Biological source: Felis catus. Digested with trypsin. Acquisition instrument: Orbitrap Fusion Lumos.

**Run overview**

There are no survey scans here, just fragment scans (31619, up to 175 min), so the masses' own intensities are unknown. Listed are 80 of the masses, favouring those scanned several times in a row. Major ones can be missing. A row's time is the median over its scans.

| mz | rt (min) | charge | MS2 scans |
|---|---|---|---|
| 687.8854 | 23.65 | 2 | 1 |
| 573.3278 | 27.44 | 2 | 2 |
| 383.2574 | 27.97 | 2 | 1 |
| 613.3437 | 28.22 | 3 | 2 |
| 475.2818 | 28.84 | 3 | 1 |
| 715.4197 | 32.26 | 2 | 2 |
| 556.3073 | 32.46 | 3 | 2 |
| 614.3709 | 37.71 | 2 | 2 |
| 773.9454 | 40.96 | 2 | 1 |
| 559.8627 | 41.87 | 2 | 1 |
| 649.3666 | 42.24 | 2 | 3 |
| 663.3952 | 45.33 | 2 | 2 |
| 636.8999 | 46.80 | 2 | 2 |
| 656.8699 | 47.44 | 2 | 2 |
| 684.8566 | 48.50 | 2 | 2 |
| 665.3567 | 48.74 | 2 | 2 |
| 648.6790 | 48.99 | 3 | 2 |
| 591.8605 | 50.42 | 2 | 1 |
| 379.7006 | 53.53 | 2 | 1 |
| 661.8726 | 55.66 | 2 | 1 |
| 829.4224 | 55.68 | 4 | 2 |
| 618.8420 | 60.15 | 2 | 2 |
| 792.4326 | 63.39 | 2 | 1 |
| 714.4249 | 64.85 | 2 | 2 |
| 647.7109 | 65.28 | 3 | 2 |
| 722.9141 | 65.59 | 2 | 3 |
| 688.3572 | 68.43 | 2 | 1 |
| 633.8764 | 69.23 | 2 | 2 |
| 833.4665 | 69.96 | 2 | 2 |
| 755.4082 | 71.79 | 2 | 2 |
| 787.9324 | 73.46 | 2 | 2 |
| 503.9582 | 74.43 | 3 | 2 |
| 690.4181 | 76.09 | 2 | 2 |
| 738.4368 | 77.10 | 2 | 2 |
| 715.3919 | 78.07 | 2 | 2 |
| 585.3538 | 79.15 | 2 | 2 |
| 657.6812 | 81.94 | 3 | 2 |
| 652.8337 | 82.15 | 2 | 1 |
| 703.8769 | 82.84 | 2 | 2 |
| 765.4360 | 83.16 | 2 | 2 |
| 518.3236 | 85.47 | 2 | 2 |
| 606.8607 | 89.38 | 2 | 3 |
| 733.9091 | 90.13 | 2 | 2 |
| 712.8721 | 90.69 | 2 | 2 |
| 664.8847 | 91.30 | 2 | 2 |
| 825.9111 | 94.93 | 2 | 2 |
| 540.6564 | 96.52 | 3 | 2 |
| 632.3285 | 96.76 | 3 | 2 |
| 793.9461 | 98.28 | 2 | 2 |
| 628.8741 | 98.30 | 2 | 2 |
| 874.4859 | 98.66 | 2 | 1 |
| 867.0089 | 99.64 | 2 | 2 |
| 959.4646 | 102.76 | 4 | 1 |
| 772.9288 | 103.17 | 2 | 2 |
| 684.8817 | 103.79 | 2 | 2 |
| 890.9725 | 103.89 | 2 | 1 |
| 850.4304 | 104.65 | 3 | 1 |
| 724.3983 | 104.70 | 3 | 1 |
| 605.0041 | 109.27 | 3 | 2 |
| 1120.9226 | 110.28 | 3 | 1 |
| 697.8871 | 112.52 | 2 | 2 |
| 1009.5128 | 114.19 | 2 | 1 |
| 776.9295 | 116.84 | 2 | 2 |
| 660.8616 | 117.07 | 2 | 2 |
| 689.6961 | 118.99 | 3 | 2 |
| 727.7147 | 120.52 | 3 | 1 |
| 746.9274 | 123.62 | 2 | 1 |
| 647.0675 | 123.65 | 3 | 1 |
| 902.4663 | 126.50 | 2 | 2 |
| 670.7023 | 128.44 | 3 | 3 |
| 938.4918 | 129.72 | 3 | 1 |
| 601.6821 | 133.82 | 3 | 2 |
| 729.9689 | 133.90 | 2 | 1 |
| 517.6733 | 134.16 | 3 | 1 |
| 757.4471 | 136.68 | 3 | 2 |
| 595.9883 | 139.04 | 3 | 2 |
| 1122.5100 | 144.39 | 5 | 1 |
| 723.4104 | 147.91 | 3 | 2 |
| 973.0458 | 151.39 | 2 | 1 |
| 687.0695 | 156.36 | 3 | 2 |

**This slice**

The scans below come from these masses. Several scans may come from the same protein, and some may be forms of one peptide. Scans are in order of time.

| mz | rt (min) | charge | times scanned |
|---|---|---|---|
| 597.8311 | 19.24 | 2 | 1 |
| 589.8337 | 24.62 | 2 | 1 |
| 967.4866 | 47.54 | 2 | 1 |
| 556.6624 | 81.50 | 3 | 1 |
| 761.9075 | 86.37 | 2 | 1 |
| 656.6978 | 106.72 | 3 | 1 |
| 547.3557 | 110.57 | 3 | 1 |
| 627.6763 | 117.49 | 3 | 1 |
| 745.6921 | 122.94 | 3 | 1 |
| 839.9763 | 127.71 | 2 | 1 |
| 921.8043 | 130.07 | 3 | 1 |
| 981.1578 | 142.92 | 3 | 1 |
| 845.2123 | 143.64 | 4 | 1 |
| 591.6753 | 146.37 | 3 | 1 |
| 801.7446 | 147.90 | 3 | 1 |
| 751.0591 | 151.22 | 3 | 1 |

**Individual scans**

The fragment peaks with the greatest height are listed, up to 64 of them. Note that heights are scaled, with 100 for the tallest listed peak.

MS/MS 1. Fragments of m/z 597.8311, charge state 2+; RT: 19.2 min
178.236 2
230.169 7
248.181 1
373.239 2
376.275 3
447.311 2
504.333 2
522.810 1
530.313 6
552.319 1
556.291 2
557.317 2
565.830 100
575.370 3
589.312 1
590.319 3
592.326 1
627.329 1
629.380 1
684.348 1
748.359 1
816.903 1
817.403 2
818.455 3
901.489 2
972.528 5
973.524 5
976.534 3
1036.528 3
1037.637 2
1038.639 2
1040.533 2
Ranked matches:
  (tmt)-M(ox)NEAGAK(tmt) | 0.90
Protein: Angiotensin-converting enzyme 2 (ACE2, Q56H28)
Identified fragments: tag ion = 230.169; y1 = 376.275; y2 = 447.311; y3 = 504.333; b3-CH4SO = 556.291; precursor-CH4SO 2+ = 565.830; y4 = 575.370; precursor-NH3 2+ = 589.312; b4-CH4SO = 627.329; b5-CH4SO = 684.348; y6 = 818.455

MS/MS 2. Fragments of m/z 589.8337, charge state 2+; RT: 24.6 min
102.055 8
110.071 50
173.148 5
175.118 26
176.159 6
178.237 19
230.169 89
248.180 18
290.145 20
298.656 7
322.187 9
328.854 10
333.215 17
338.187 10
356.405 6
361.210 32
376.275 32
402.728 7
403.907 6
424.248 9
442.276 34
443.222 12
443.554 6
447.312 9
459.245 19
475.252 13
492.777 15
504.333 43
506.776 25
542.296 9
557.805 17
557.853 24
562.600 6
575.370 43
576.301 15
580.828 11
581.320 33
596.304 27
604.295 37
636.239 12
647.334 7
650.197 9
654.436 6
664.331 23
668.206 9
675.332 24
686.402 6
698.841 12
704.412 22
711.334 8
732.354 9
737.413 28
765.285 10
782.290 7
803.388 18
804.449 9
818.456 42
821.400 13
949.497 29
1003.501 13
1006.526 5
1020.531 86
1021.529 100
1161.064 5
Compared with scan 1, this peptide measures about 15.99 Da lighter. The peaks in common include scan 1's y1, y2, y3, y4 and y6.
Ranked matches:
  (tmt)-MNEAGAK(tmt) | 0.99
Protein: Angiotensin-converting enzyme 2 (ACE2, Q56H28)
Identified fragments: imm. E = 102.055; tag ion = 230.169; a1 = 333.215; b1 = 361.210; y1 = 376.275; y2 = 447.312; b2 = 475.252; y3 = 504.333; y4 = 575.370; a3 = 576.301; precursor-H2O 2+ = 580.828; precursor-NH3 2+ = 581.320; b3 = 604.295; a4 = 647.334; b4 = 675.332; y5-H2O = 686.402; y5 = 704.412; b5 = 732.354; b6 = 803.388; y6 = 818.456

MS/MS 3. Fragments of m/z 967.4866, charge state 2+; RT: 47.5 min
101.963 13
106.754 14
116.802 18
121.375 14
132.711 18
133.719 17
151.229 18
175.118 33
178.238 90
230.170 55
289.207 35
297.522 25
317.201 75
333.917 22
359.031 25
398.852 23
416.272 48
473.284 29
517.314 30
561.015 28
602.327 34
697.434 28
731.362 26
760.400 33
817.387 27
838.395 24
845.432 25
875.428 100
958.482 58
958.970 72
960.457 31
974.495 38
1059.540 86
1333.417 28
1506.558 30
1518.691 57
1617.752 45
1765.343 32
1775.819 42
Ranked matches:
  (tmt)-SVTNEDVTQEELGGAR | 0.99
Protein: Propionyl-CoA carboxylase beta chain, mitochondrial (PCCB, A0ABI7ZI80)
Identified fragments: y1 = 175.118; tag ion = 230.170; a1 = 289.207; b1 = 317.201; b2 = 416.272; y5 = 473.284; b3 = 517.314; y6 = 602.327; y7 = 731.362; b5 = 760.400; b6 = 875.428; precursor-H2O 2+ = 958.482; precursor-NH3 2+ = 958.970; y9 = 960.457; b7 = 974.495; y10 = 1059.540; y14 = 1518.691; y15 = 1617.752

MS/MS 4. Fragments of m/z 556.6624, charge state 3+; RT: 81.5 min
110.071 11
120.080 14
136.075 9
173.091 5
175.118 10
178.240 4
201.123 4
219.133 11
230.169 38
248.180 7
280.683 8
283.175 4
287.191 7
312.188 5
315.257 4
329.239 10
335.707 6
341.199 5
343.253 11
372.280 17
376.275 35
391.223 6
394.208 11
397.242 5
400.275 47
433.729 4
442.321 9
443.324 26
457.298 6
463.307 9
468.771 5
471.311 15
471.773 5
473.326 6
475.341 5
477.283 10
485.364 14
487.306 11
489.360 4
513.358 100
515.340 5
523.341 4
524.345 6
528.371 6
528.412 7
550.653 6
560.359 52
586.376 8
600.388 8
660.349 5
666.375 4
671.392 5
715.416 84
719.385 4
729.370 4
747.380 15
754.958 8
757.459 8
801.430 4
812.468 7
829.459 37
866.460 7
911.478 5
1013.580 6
Ranked matches:
  (tmt)-GLSLDPPAQPSK(tmt) | 0.99
Protein: Multivesicular body subunit 12A (MVB12A, A0ABI8A8K5)
Identified fragments: tag ion = 230.169; y3 2+ = 280.683; b1 = 287.191; y4-H2O 2+ = 335.707; a2 = 372.280; y1 = 376.275; internal PPAQ = 394.208; b2 = 400.275; y2 = 463.307; y7-NH3 2+ = 468.771; y7 2+ = 477.283; b3 = 487.306; precursor-H2O 3+ = 550.653; y3 = 560.359; b4 = 600.388; y4-NH3 = 671.392; b5 = 715.416; b6 = 812.468

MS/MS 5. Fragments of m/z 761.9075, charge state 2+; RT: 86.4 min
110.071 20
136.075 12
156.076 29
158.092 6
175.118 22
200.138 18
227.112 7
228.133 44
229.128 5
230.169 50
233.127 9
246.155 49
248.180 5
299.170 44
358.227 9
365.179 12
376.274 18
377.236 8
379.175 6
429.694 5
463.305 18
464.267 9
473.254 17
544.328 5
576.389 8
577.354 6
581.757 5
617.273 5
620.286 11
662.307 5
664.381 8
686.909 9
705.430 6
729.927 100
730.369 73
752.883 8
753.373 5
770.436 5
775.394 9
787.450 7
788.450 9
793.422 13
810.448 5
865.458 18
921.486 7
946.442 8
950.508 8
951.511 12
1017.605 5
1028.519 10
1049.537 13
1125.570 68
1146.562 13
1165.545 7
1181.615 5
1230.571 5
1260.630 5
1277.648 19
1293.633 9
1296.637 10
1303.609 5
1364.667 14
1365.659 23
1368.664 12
Ranked matches:
  (tmt)-FSLSEQQLDAR | 0.99
Protein: Sorting nexin 27 (SNX27, A0ABI7ZBL3)
Identified fragments: y1-NH3 = 158.092; y1 = 175.118; y2-NH3 = 229.128; tag ion = 230.169; y2 = 246.155; b1 = 377.236; b2 = 464.267; b3 = 577.354; b4 = 664.381; b5 = 793.422; b6 = 921.486; y8 = 946.442; b7 = 1049.537; y10 = 1146.562; b9-NH3 = 1260.630; b9 = 1277.648

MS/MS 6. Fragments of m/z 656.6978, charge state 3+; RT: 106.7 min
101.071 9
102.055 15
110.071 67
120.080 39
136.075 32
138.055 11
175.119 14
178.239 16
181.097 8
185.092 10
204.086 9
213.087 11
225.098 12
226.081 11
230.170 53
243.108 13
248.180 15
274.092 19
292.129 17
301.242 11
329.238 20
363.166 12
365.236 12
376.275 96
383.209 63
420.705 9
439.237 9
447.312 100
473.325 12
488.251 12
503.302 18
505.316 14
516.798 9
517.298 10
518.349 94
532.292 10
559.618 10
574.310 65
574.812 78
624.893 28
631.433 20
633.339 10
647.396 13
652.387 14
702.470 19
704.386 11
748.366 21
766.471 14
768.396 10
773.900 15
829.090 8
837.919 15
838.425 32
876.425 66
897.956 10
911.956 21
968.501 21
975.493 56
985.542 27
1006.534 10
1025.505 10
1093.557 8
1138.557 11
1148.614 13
Ranked matches:
  (tmt)-NSTTDQVYQAIAAK(tmt) | 0.99
Protein: Sorting nexin 27 (SNX27, A0ABI7ZBL3)
Identified fragments: imm. Q = 101.071; imm. Y = 136.075; tag ion = 230.170; internal YQA = 363.166; y1 = 376.275; y2 = 447.312; y3 = 518.349; b3 = 532.292; y4 = 631.433; b4 = 633.339; y5 = 702.470; b5 = 748.366; b6 = 876.425; b7 = 975.493; b8 = 1138.557

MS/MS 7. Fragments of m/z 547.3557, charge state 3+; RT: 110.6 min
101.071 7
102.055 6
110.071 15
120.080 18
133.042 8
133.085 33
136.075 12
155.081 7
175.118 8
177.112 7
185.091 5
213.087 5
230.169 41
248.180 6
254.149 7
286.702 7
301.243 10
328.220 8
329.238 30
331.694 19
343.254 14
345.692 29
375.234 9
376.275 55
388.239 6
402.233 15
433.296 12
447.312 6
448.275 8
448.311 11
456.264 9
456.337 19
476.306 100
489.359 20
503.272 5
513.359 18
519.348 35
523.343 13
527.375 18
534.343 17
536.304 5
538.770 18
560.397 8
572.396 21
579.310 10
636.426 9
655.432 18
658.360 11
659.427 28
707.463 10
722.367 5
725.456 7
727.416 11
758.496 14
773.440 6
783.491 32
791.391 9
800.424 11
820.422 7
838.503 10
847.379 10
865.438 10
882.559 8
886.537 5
Ranked matches:
  (tmt)-LLAQQVVSPVK(tmt) | 0.99
Protein: Malonyl-CoA:ACP transacylase (MAT) domain-containing protein (MCAT, A0ABI7ZQP1)
Identified fragments: imm. Q = 101.071; tag ion = 230.169; y3 2+ = 286.702; b1 = 343.254; y1 = 376.275; b2 = 456.337; b3 = 527.375; y3 = 572.396; b4 = 655.432; y4 = 659.427; y5 = 758.496; b5 = 783.491; b6 = 882.559

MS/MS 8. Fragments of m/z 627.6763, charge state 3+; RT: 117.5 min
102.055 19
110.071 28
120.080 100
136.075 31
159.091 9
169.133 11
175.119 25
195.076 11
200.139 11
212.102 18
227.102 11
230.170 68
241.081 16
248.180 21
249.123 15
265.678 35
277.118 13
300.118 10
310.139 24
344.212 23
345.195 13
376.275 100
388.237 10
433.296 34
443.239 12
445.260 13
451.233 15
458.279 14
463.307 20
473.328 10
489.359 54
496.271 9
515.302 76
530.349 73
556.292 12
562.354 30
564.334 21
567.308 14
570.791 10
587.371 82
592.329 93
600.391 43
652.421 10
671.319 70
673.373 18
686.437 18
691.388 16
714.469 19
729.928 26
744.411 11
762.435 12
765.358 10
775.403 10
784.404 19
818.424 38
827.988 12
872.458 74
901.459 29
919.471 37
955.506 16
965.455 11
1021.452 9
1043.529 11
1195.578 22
Ranked matches:
  (tmt)-GTGFPETFEVGPGK(tmt) | 0.99
Protein: Malonyl-CoA:ACP transacylase (MAT) domain-containing protein (MCAT, A0ABI7ZQP1)
Identified fragments: imm. E = 102.055; imm. F = 120.080; internal GPG = 212.102; tag ion = 230.170; y3 2+ = 265.678; y1 = 376.275; b2 = 388.237; y2 = 433.296; b3 = 445.260; y3 = 530.349; a4 = 564.334; y4 = 587.371; b4 = 592.329; y5 = 686.437; b6 = 818.424; b7-H2O = 901.459; b7 = 919.471; b9 = 1195.578

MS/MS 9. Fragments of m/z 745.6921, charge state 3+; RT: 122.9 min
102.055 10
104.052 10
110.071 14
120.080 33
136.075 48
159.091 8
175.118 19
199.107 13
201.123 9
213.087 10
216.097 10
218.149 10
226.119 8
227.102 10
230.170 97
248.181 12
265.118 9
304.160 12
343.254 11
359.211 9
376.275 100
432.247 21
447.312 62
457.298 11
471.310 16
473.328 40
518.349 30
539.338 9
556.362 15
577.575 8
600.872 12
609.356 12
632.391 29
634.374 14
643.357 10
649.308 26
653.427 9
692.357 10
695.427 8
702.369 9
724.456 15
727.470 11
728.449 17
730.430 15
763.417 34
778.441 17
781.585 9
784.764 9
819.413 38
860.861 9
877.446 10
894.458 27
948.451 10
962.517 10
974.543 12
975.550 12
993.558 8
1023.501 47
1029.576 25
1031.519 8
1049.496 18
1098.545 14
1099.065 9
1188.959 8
Ranked matches:
  (tmt)-IQYEMEYTEGISQQMR | 0.99
Protein: Mitochondrial fission factor (MFF, A0ABI7ZZE7)
Identified fragments: imm. E = 102.055; imm. M = 104.052; imm. Y = 136.075; y1 = 175.118; tag ion = 230.170; b1 = 343.254; b2 = 471.310; b3 = 634.374; y5 = 649.308; b4 = 763.417; y7 = 819.413; b5 = 894.458; y8 = 948.451; b6 = 1023.501; y9 = 1049.496

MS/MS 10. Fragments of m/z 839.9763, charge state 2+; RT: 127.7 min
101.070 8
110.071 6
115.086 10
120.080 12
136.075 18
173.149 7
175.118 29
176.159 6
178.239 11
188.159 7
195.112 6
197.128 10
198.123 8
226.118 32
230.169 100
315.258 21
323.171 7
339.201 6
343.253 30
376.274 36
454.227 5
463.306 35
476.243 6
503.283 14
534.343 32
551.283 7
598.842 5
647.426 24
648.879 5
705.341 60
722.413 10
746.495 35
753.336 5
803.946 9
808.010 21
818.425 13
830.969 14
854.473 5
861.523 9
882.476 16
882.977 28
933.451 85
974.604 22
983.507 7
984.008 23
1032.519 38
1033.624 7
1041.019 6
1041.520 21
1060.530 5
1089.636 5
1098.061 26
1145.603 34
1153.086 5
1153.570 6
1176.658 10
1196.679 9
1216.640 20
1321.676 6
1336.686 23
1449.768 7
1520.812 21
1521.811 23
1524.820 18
Ranked matches:
  (tmt)-IC(cam)SDLDVLASK(tmt) | 0.99
Protein: Propionyl-CoA carboxylase beta chain, mitochondrial (PCCB, A0ABI7ZI80)
Identified fragments: tag ion = 230.169; a1 = 315.258; b1 = 343.253; y1 = 376.274; y2 = 463.306; b2 = 503.283; y3 = 534.343; y4 = 647.426; b4 = 705.341; y5 = 746.495; b5 = 818.425; precursor-H2O 2+ = 830.969; y6 = 861.523; b6 = 933.451; y7 = 974.604; b7 = 1032.519; y8 = 1089.636; b8 = 1145.603; y9 = 1176.658; b9 = 1216.640; y10 = 1336.686

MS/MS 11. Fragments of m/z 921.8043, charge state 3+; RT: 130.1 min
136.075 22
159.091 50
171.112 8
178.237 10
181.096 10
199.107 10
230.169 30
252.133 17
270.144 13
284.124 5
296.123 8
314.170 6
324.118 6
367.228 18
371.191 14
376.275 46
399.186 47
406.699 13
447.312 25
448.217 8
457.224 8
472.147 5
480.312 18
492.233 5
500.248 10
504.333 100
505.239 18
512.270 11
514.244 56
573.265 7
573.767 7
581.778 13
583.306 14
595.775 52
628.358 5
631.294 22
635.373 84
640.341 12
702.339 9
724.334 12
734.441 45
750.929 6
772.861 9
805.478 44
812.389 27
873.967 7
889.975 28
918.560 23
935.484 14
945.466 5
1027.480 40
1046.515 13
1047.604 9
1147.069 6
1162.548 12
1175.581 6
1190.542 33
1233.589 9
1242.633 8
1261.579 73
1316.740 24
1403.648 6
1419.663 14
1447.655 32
Ranked matches:
  (tmt)-HLC(cam)GDTNYAWPTAEIAVMGAK(tmt) | 0.99
Protein: Propionyl-CoA carboxylase beta chain, mitochondrial (PCCB, A0ABI7ZI80)
Identified fragments: imm. Y = 136.075; imm. W = 159.091; internal AV = 171.112; internal PT-H2O = 181.096; internal PT = 199.107; tag ion = 230.169; internal PTA-H2O = 252.133; internal PTA = 270.144; internal AEI = 314.170; b1 = 367.228; y1 = 376.275; internal PTAE = 399.186; b5 2+ = 406.699; y2 = 447.312; b6-H2O 2+ = 448.217; b6 2+ = 457.224; b2 = 480.312; y3 = 504.333; b7-H2O 2+ = 505.239; internal PTAEI = 512.270; b7 2+ = 514.244; internal PTAEIA = 583.306; b8 2+ = 595.775; b9 2+ = 631.294; y4 = 635.373; b3 = 640.341; b10 2+ = 724.334; y5 = 734.441; b11 2+ = 772.861; y6 = 805.478; b5 = 812.389; y7 = 918.560; b7 = 1027.480; y8 = 1047.604; a8 = 1162.548; b8 = 1190.542; a9 = 1233.589; b9 = 1261.579; y11 = 1316.740; a10 = 1419.663; b10 = 1447.655
Likely co-fragmented peptide: (tmt)-TVEEGAETPVYLALLPPDATEPHGQLVHDK(tmt) [z=4] - y3 = 628.358; b7 = 945.466; b8 = 1046.515; b10 = 1242.633

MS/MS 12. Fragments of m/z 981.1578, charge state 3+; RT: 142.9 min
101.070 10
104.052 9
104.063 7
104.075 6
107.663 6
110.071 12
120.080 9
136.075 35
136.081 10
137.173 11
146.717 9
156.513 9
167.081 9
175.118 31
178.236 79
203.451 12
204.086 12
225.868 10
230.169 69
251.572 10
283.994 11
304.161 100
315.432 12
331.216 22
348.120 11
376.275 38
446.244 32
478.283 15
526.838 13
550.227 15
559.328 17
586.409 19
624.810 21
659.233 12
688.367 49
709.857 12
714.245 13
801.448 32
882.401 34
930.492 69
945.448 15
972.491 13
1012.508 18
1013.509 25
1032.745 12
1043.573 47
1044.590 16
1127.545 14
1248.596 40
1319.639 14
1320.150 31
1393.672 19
Ranked matches:
  (tmt)-TDIELEIYGMEGIPEK(tmt)DMDER | 0.99
Protein: Zinc finger protein 207 (ZNF207, A0ABI7XXA5)
Identified fragments: imm. M = 104.052; imm. Y = 136.075; y1 = 175.118; tag ion = 230.169; y2 = 304.161; b1 = 331.216; b2 = 446.244; y4 = 550.227; b3 = 559.328; y8 2+ = 624.810; b4 = 688.367; y10 2+ = 709.857; b5 = 801.448; b6 = 930.492; internal PEK(tmt)DMD = 945.448; b7 = 1043.573; y17 2+ = 1127.545; y8 = 1248.596; b19 2+ = 1319.639; b19 2+ isotope = 1320.150

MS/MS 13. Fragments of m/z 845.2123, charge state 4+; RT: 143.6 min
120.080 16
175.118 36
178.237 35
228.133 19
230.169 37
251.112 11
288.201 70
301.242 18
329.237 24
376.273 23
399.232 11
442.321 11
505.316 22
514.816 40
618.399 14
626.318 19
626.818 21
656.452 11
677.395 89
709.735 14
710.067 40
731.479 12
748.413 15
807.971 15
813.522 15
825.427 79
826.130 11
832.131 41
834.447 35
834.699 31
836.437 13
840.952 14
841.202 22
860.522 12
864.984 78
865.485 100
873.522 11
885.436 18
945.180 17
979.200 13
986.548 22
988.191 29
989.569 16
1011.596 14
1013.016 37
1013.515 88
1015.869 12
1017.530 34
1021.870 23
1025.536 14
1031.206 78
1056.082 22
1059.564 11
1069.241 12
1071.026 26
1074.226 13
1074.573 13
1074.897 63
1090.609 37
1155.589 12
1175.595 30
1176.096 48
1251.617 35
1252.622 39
Ranked matches:
  (tmt)-VLTLSERPLDFLDLERPPATPQNEEIR | 0.90
Protein: Mitochondrial fission factor (MFF, A0ABI7ZZE7)
Identified fragments: imm. F = 120.080; y1 = 175.118; tag ion = 230.169; y2 = 288.201; a1 = 301.242; b1 = 329.237; y3-H2O = 399.232; b2 = 442.321; b7 2+ = 514.816; y11 2+ = 626.318; y11 2+ isotope = 626.818; b4 = 656.452; b10 2+ = 677.395; b16 3+ = 709.735; y14 2+ = 825.427; precursor-NH3 4+ = 840.952; precursor-NH3 4+ isotope = 841.202; b13 2+ = 864.984; b13 2+ isotope = 865.485; y7 = 885.436; b7-NH3 = 1011.596; y17 2+ = 1013.016; y17 2+ isotope = 1013.515; y20 2+ = 1175.595; y20 2+ isotope = 1176.096; y11 = 1251.617; y11 isotope = 1252.622

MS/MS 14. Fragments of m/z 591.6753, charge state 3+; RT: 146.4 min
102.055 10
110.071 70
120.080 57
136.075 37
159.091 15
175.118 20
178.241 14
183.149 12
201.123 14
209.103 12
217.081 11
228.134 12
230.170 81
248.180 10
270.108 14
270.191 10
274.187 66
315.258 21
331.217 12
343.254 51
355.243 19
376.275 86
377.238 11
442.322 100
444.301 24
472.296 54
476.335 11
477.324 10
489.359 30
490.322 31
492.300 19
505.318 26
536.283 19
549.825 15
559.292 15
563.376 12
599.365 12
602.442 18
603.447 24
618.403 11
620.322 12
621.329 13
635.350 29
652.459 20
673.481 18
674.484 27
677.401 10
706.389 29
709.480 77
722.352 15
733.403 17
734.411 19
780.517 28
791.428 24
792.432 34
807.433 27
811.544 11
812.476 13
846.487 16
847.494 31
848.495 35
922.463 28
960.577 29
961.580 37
Ranked matches:
  (tmt)-LVPLGAADTAVFDVR | 0.99
Protein: Multivesicular body subunit 12A (MVB12A, A0ABI8A8K5)
Identified fragments: imm. F = 120.080; y1 = 175.118; tag ion = 230.170; y2 = 274.187; a1 = 315.258; b1 = 343.254; b2 = 442.322; y4 = 536.283; y5 = 635.350; b4 = 652.459; y6 = 706.389; b5 = 709.480; b6 = 780.517; y7 = 807.433; y8 = 922.463
Likely co-fragmented peptide: (tmt)-EGGFLLLHALLK(tmt) [z=3] - y1 = 376.275; y2 = 489.359; y3 = 602.442; b4 = 620.322; y4 = 673.481; b5 = 733.403; b6 = 846.487

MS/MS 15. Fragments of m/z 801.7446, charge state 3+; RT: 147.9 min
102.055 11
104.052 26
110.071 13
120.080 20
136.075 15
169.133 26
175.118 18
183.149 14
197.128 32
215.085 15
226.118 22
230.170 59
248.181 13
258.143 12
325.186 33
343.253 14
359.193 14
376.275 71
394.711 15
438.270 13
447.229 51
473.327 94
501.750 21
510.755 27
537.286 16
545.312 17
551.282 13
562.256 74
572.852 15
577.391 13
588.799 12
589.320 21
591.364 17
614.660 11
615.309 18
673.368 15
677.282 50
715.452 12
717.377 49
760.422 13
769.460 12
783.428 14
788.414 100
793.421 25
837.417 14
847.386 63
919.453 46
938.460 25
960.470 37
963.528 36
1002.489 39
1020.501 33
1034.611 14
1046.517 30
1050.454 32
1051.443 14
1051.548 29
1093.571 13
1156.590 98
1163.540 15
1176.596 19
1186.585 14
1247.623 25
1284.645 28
Ranked matches:
  (tmt)-IMDQAMTVGAPVIGLN(deam)DSGGAR | 0.99
Protein: Propionyl-CoA carboxylase beta chain, mitochondrial (PCCB, A0ABI7ZI80)
Identified fragments: imm. M = 104.052; internal PV-CO = 169.133; y1 = 175.118; internal PV = 197.128; internal GAP = 226.118; tag ion = 230.170; internal TVG = 258.143; internal VGAP = 325.186; b1 = 343.253; y5 = 447.229; y6 = 562.256; b3 = 589.320; y7 = 677.282; b4 = 717.377; a5 = 760.422; b5 = 788.414; y9 = 847.386; b6 = 919.453; y10 = 960.470; b7-H2O = 1002.489; b7 = 1020.501; y12 = 1156.590; b9 = 1176.596; b10 = 1247.623; y14 = 1284.645

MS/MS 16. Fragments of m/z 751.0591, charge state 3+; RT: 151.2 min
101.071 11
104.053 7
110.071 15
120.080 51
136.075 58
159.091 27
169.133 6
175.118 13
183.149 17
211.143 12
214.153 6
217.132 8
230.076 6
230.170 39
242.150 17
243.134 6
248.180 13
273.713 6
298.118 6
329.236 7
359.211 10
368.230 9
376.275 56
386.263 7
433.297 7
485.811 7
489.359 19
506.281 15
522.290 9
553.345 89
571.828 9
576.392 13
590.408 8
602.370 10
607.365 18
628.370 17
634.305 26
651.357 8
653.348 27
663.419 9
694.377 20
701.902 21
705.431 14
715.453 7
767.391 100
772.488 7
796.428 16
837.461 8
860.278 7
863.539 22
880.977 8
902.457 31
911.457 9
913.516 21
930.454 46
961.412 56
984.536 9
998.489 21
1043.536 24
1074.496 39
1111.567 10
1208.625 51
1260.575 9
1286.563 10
Ranked matches:
  (tmt)-EFFNYLPLSN(deam)QDPAPIR | 0.98
Protein: Propionyl-CoA carboxylase beta chain, mitochondrial (PCCB, A0ABI7ZI80)
Identified fragments: imm. Q = 101.071; imm. F = 120.080; imm. Y = 136.075; y1 = 175.118; internal LP-CO = 183.149; internal LP = 211.143; tag ion = 230.170; b1 = 359.211; y3-NH3 = 368.230; b2 = 506.281; y5 = 553.345; b3 = 653.348; b4 = 767.391; y7 = 796.428; a5 = 902.457; y8 = 911.457; b5 = 930.454; y9 = 998.489; b6 = 1043.536; y10 = 1111.567; y11 = 1208.625

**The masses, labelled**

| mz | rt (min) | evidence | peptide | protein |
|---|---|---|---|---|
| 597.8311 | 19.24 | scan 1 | (tmt)-M(ox)NEAGAK(tmt) | ACE2 |
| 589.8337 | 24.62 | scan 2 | (tmt)-MNEAGAK(tmt) | ACE2 |
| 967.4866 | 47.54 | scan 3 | (tmt)-SVTNEDVTQEELGGAR | PCCB |
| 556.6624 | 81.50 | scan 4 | (tmt)-GLSLDPPAQPSK(tmt) | MVB12A |
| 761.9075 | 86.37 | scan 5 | (tmt)-FSLSEQQLDAR | SNX27 |
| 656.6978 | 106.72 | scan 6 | (tmt)-NSTTDQVYQAIAAK(tmt) | SNX27 |
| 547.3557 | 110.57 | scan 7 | (tmt)-LLAQQVVSPVK(tmt) | MCAT |
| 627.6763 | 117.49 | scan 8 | (tmt)-GTGFPETFEVGPGK(tmt) | MCAT |
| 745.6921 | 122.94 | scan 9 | (tmt)-IQYEMEYTEGISQQMR | MFF |
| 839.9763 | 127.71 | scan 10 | (tmt)-IC(cam)SDLDVLASK(tmt) | PCCB |
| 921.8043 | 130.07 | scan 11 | (tmt)-HLC(cam)GDTNYAWPTAEIAVMGAK(tmt) | PCCB |
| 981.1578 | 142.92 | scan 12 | (tmt)-TDIELEIYGMEGIPEK(tmt)DMDER | ZNF207 |
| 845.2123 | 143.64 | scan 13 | (tmt)-VLTLSERPLDFLDLERPPATPQNEEIR | MFF |
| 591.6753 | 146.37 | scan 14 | (tmt)-LVPLGAADTAVFDVR | MVB12A |
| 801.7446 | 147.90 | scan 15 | (tmt)-IMDQAMTVGAPVIGLN(deam)DSGGAR | PCCB |
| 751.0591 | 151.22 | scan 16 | (tmt)-EFFNYLPLSN(deam)QDPAPIR | PCCB |

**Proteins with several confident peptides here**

- Scans 3, 10, 11, 15 and 16: 5 peptides of Propionyl-CoA carboxylase beta chain, mitochondrial (PCCB, A0ABI7ZI80). These scans cover residues 144-165, 233-248, 273-289, 446-466 and 515-525 of its 539 residues.
- Scans 4 and 14: 2 peptides of Multivesicular body subunit 12A (MVB12A, A0ABI8A8K5). These scans cover residues 150-164 and 209-220 of its 314 residues.
- Scans 5 and 6: 2 peptides of Sorting nexin 27 (SNX27, A0ABI7ZBL3). These scans cover residues 225-235 and 294-307 of its 528 residues.
- Scans 7 and 8: 2 peptides of Malonyl-CoA:ACP transacylase (MAT) domain-containing protein (MCAT, A0ABI7ZQP1). These scans cover residues 315-325 and 339-352 of its 389 residues.
- Scans 9 and 13: 2 peptides of Mitochondrial fission factor (MFF, A0ABI7ZZE7). These scans cover residues 33-48 and 119-145 of its 353 residues.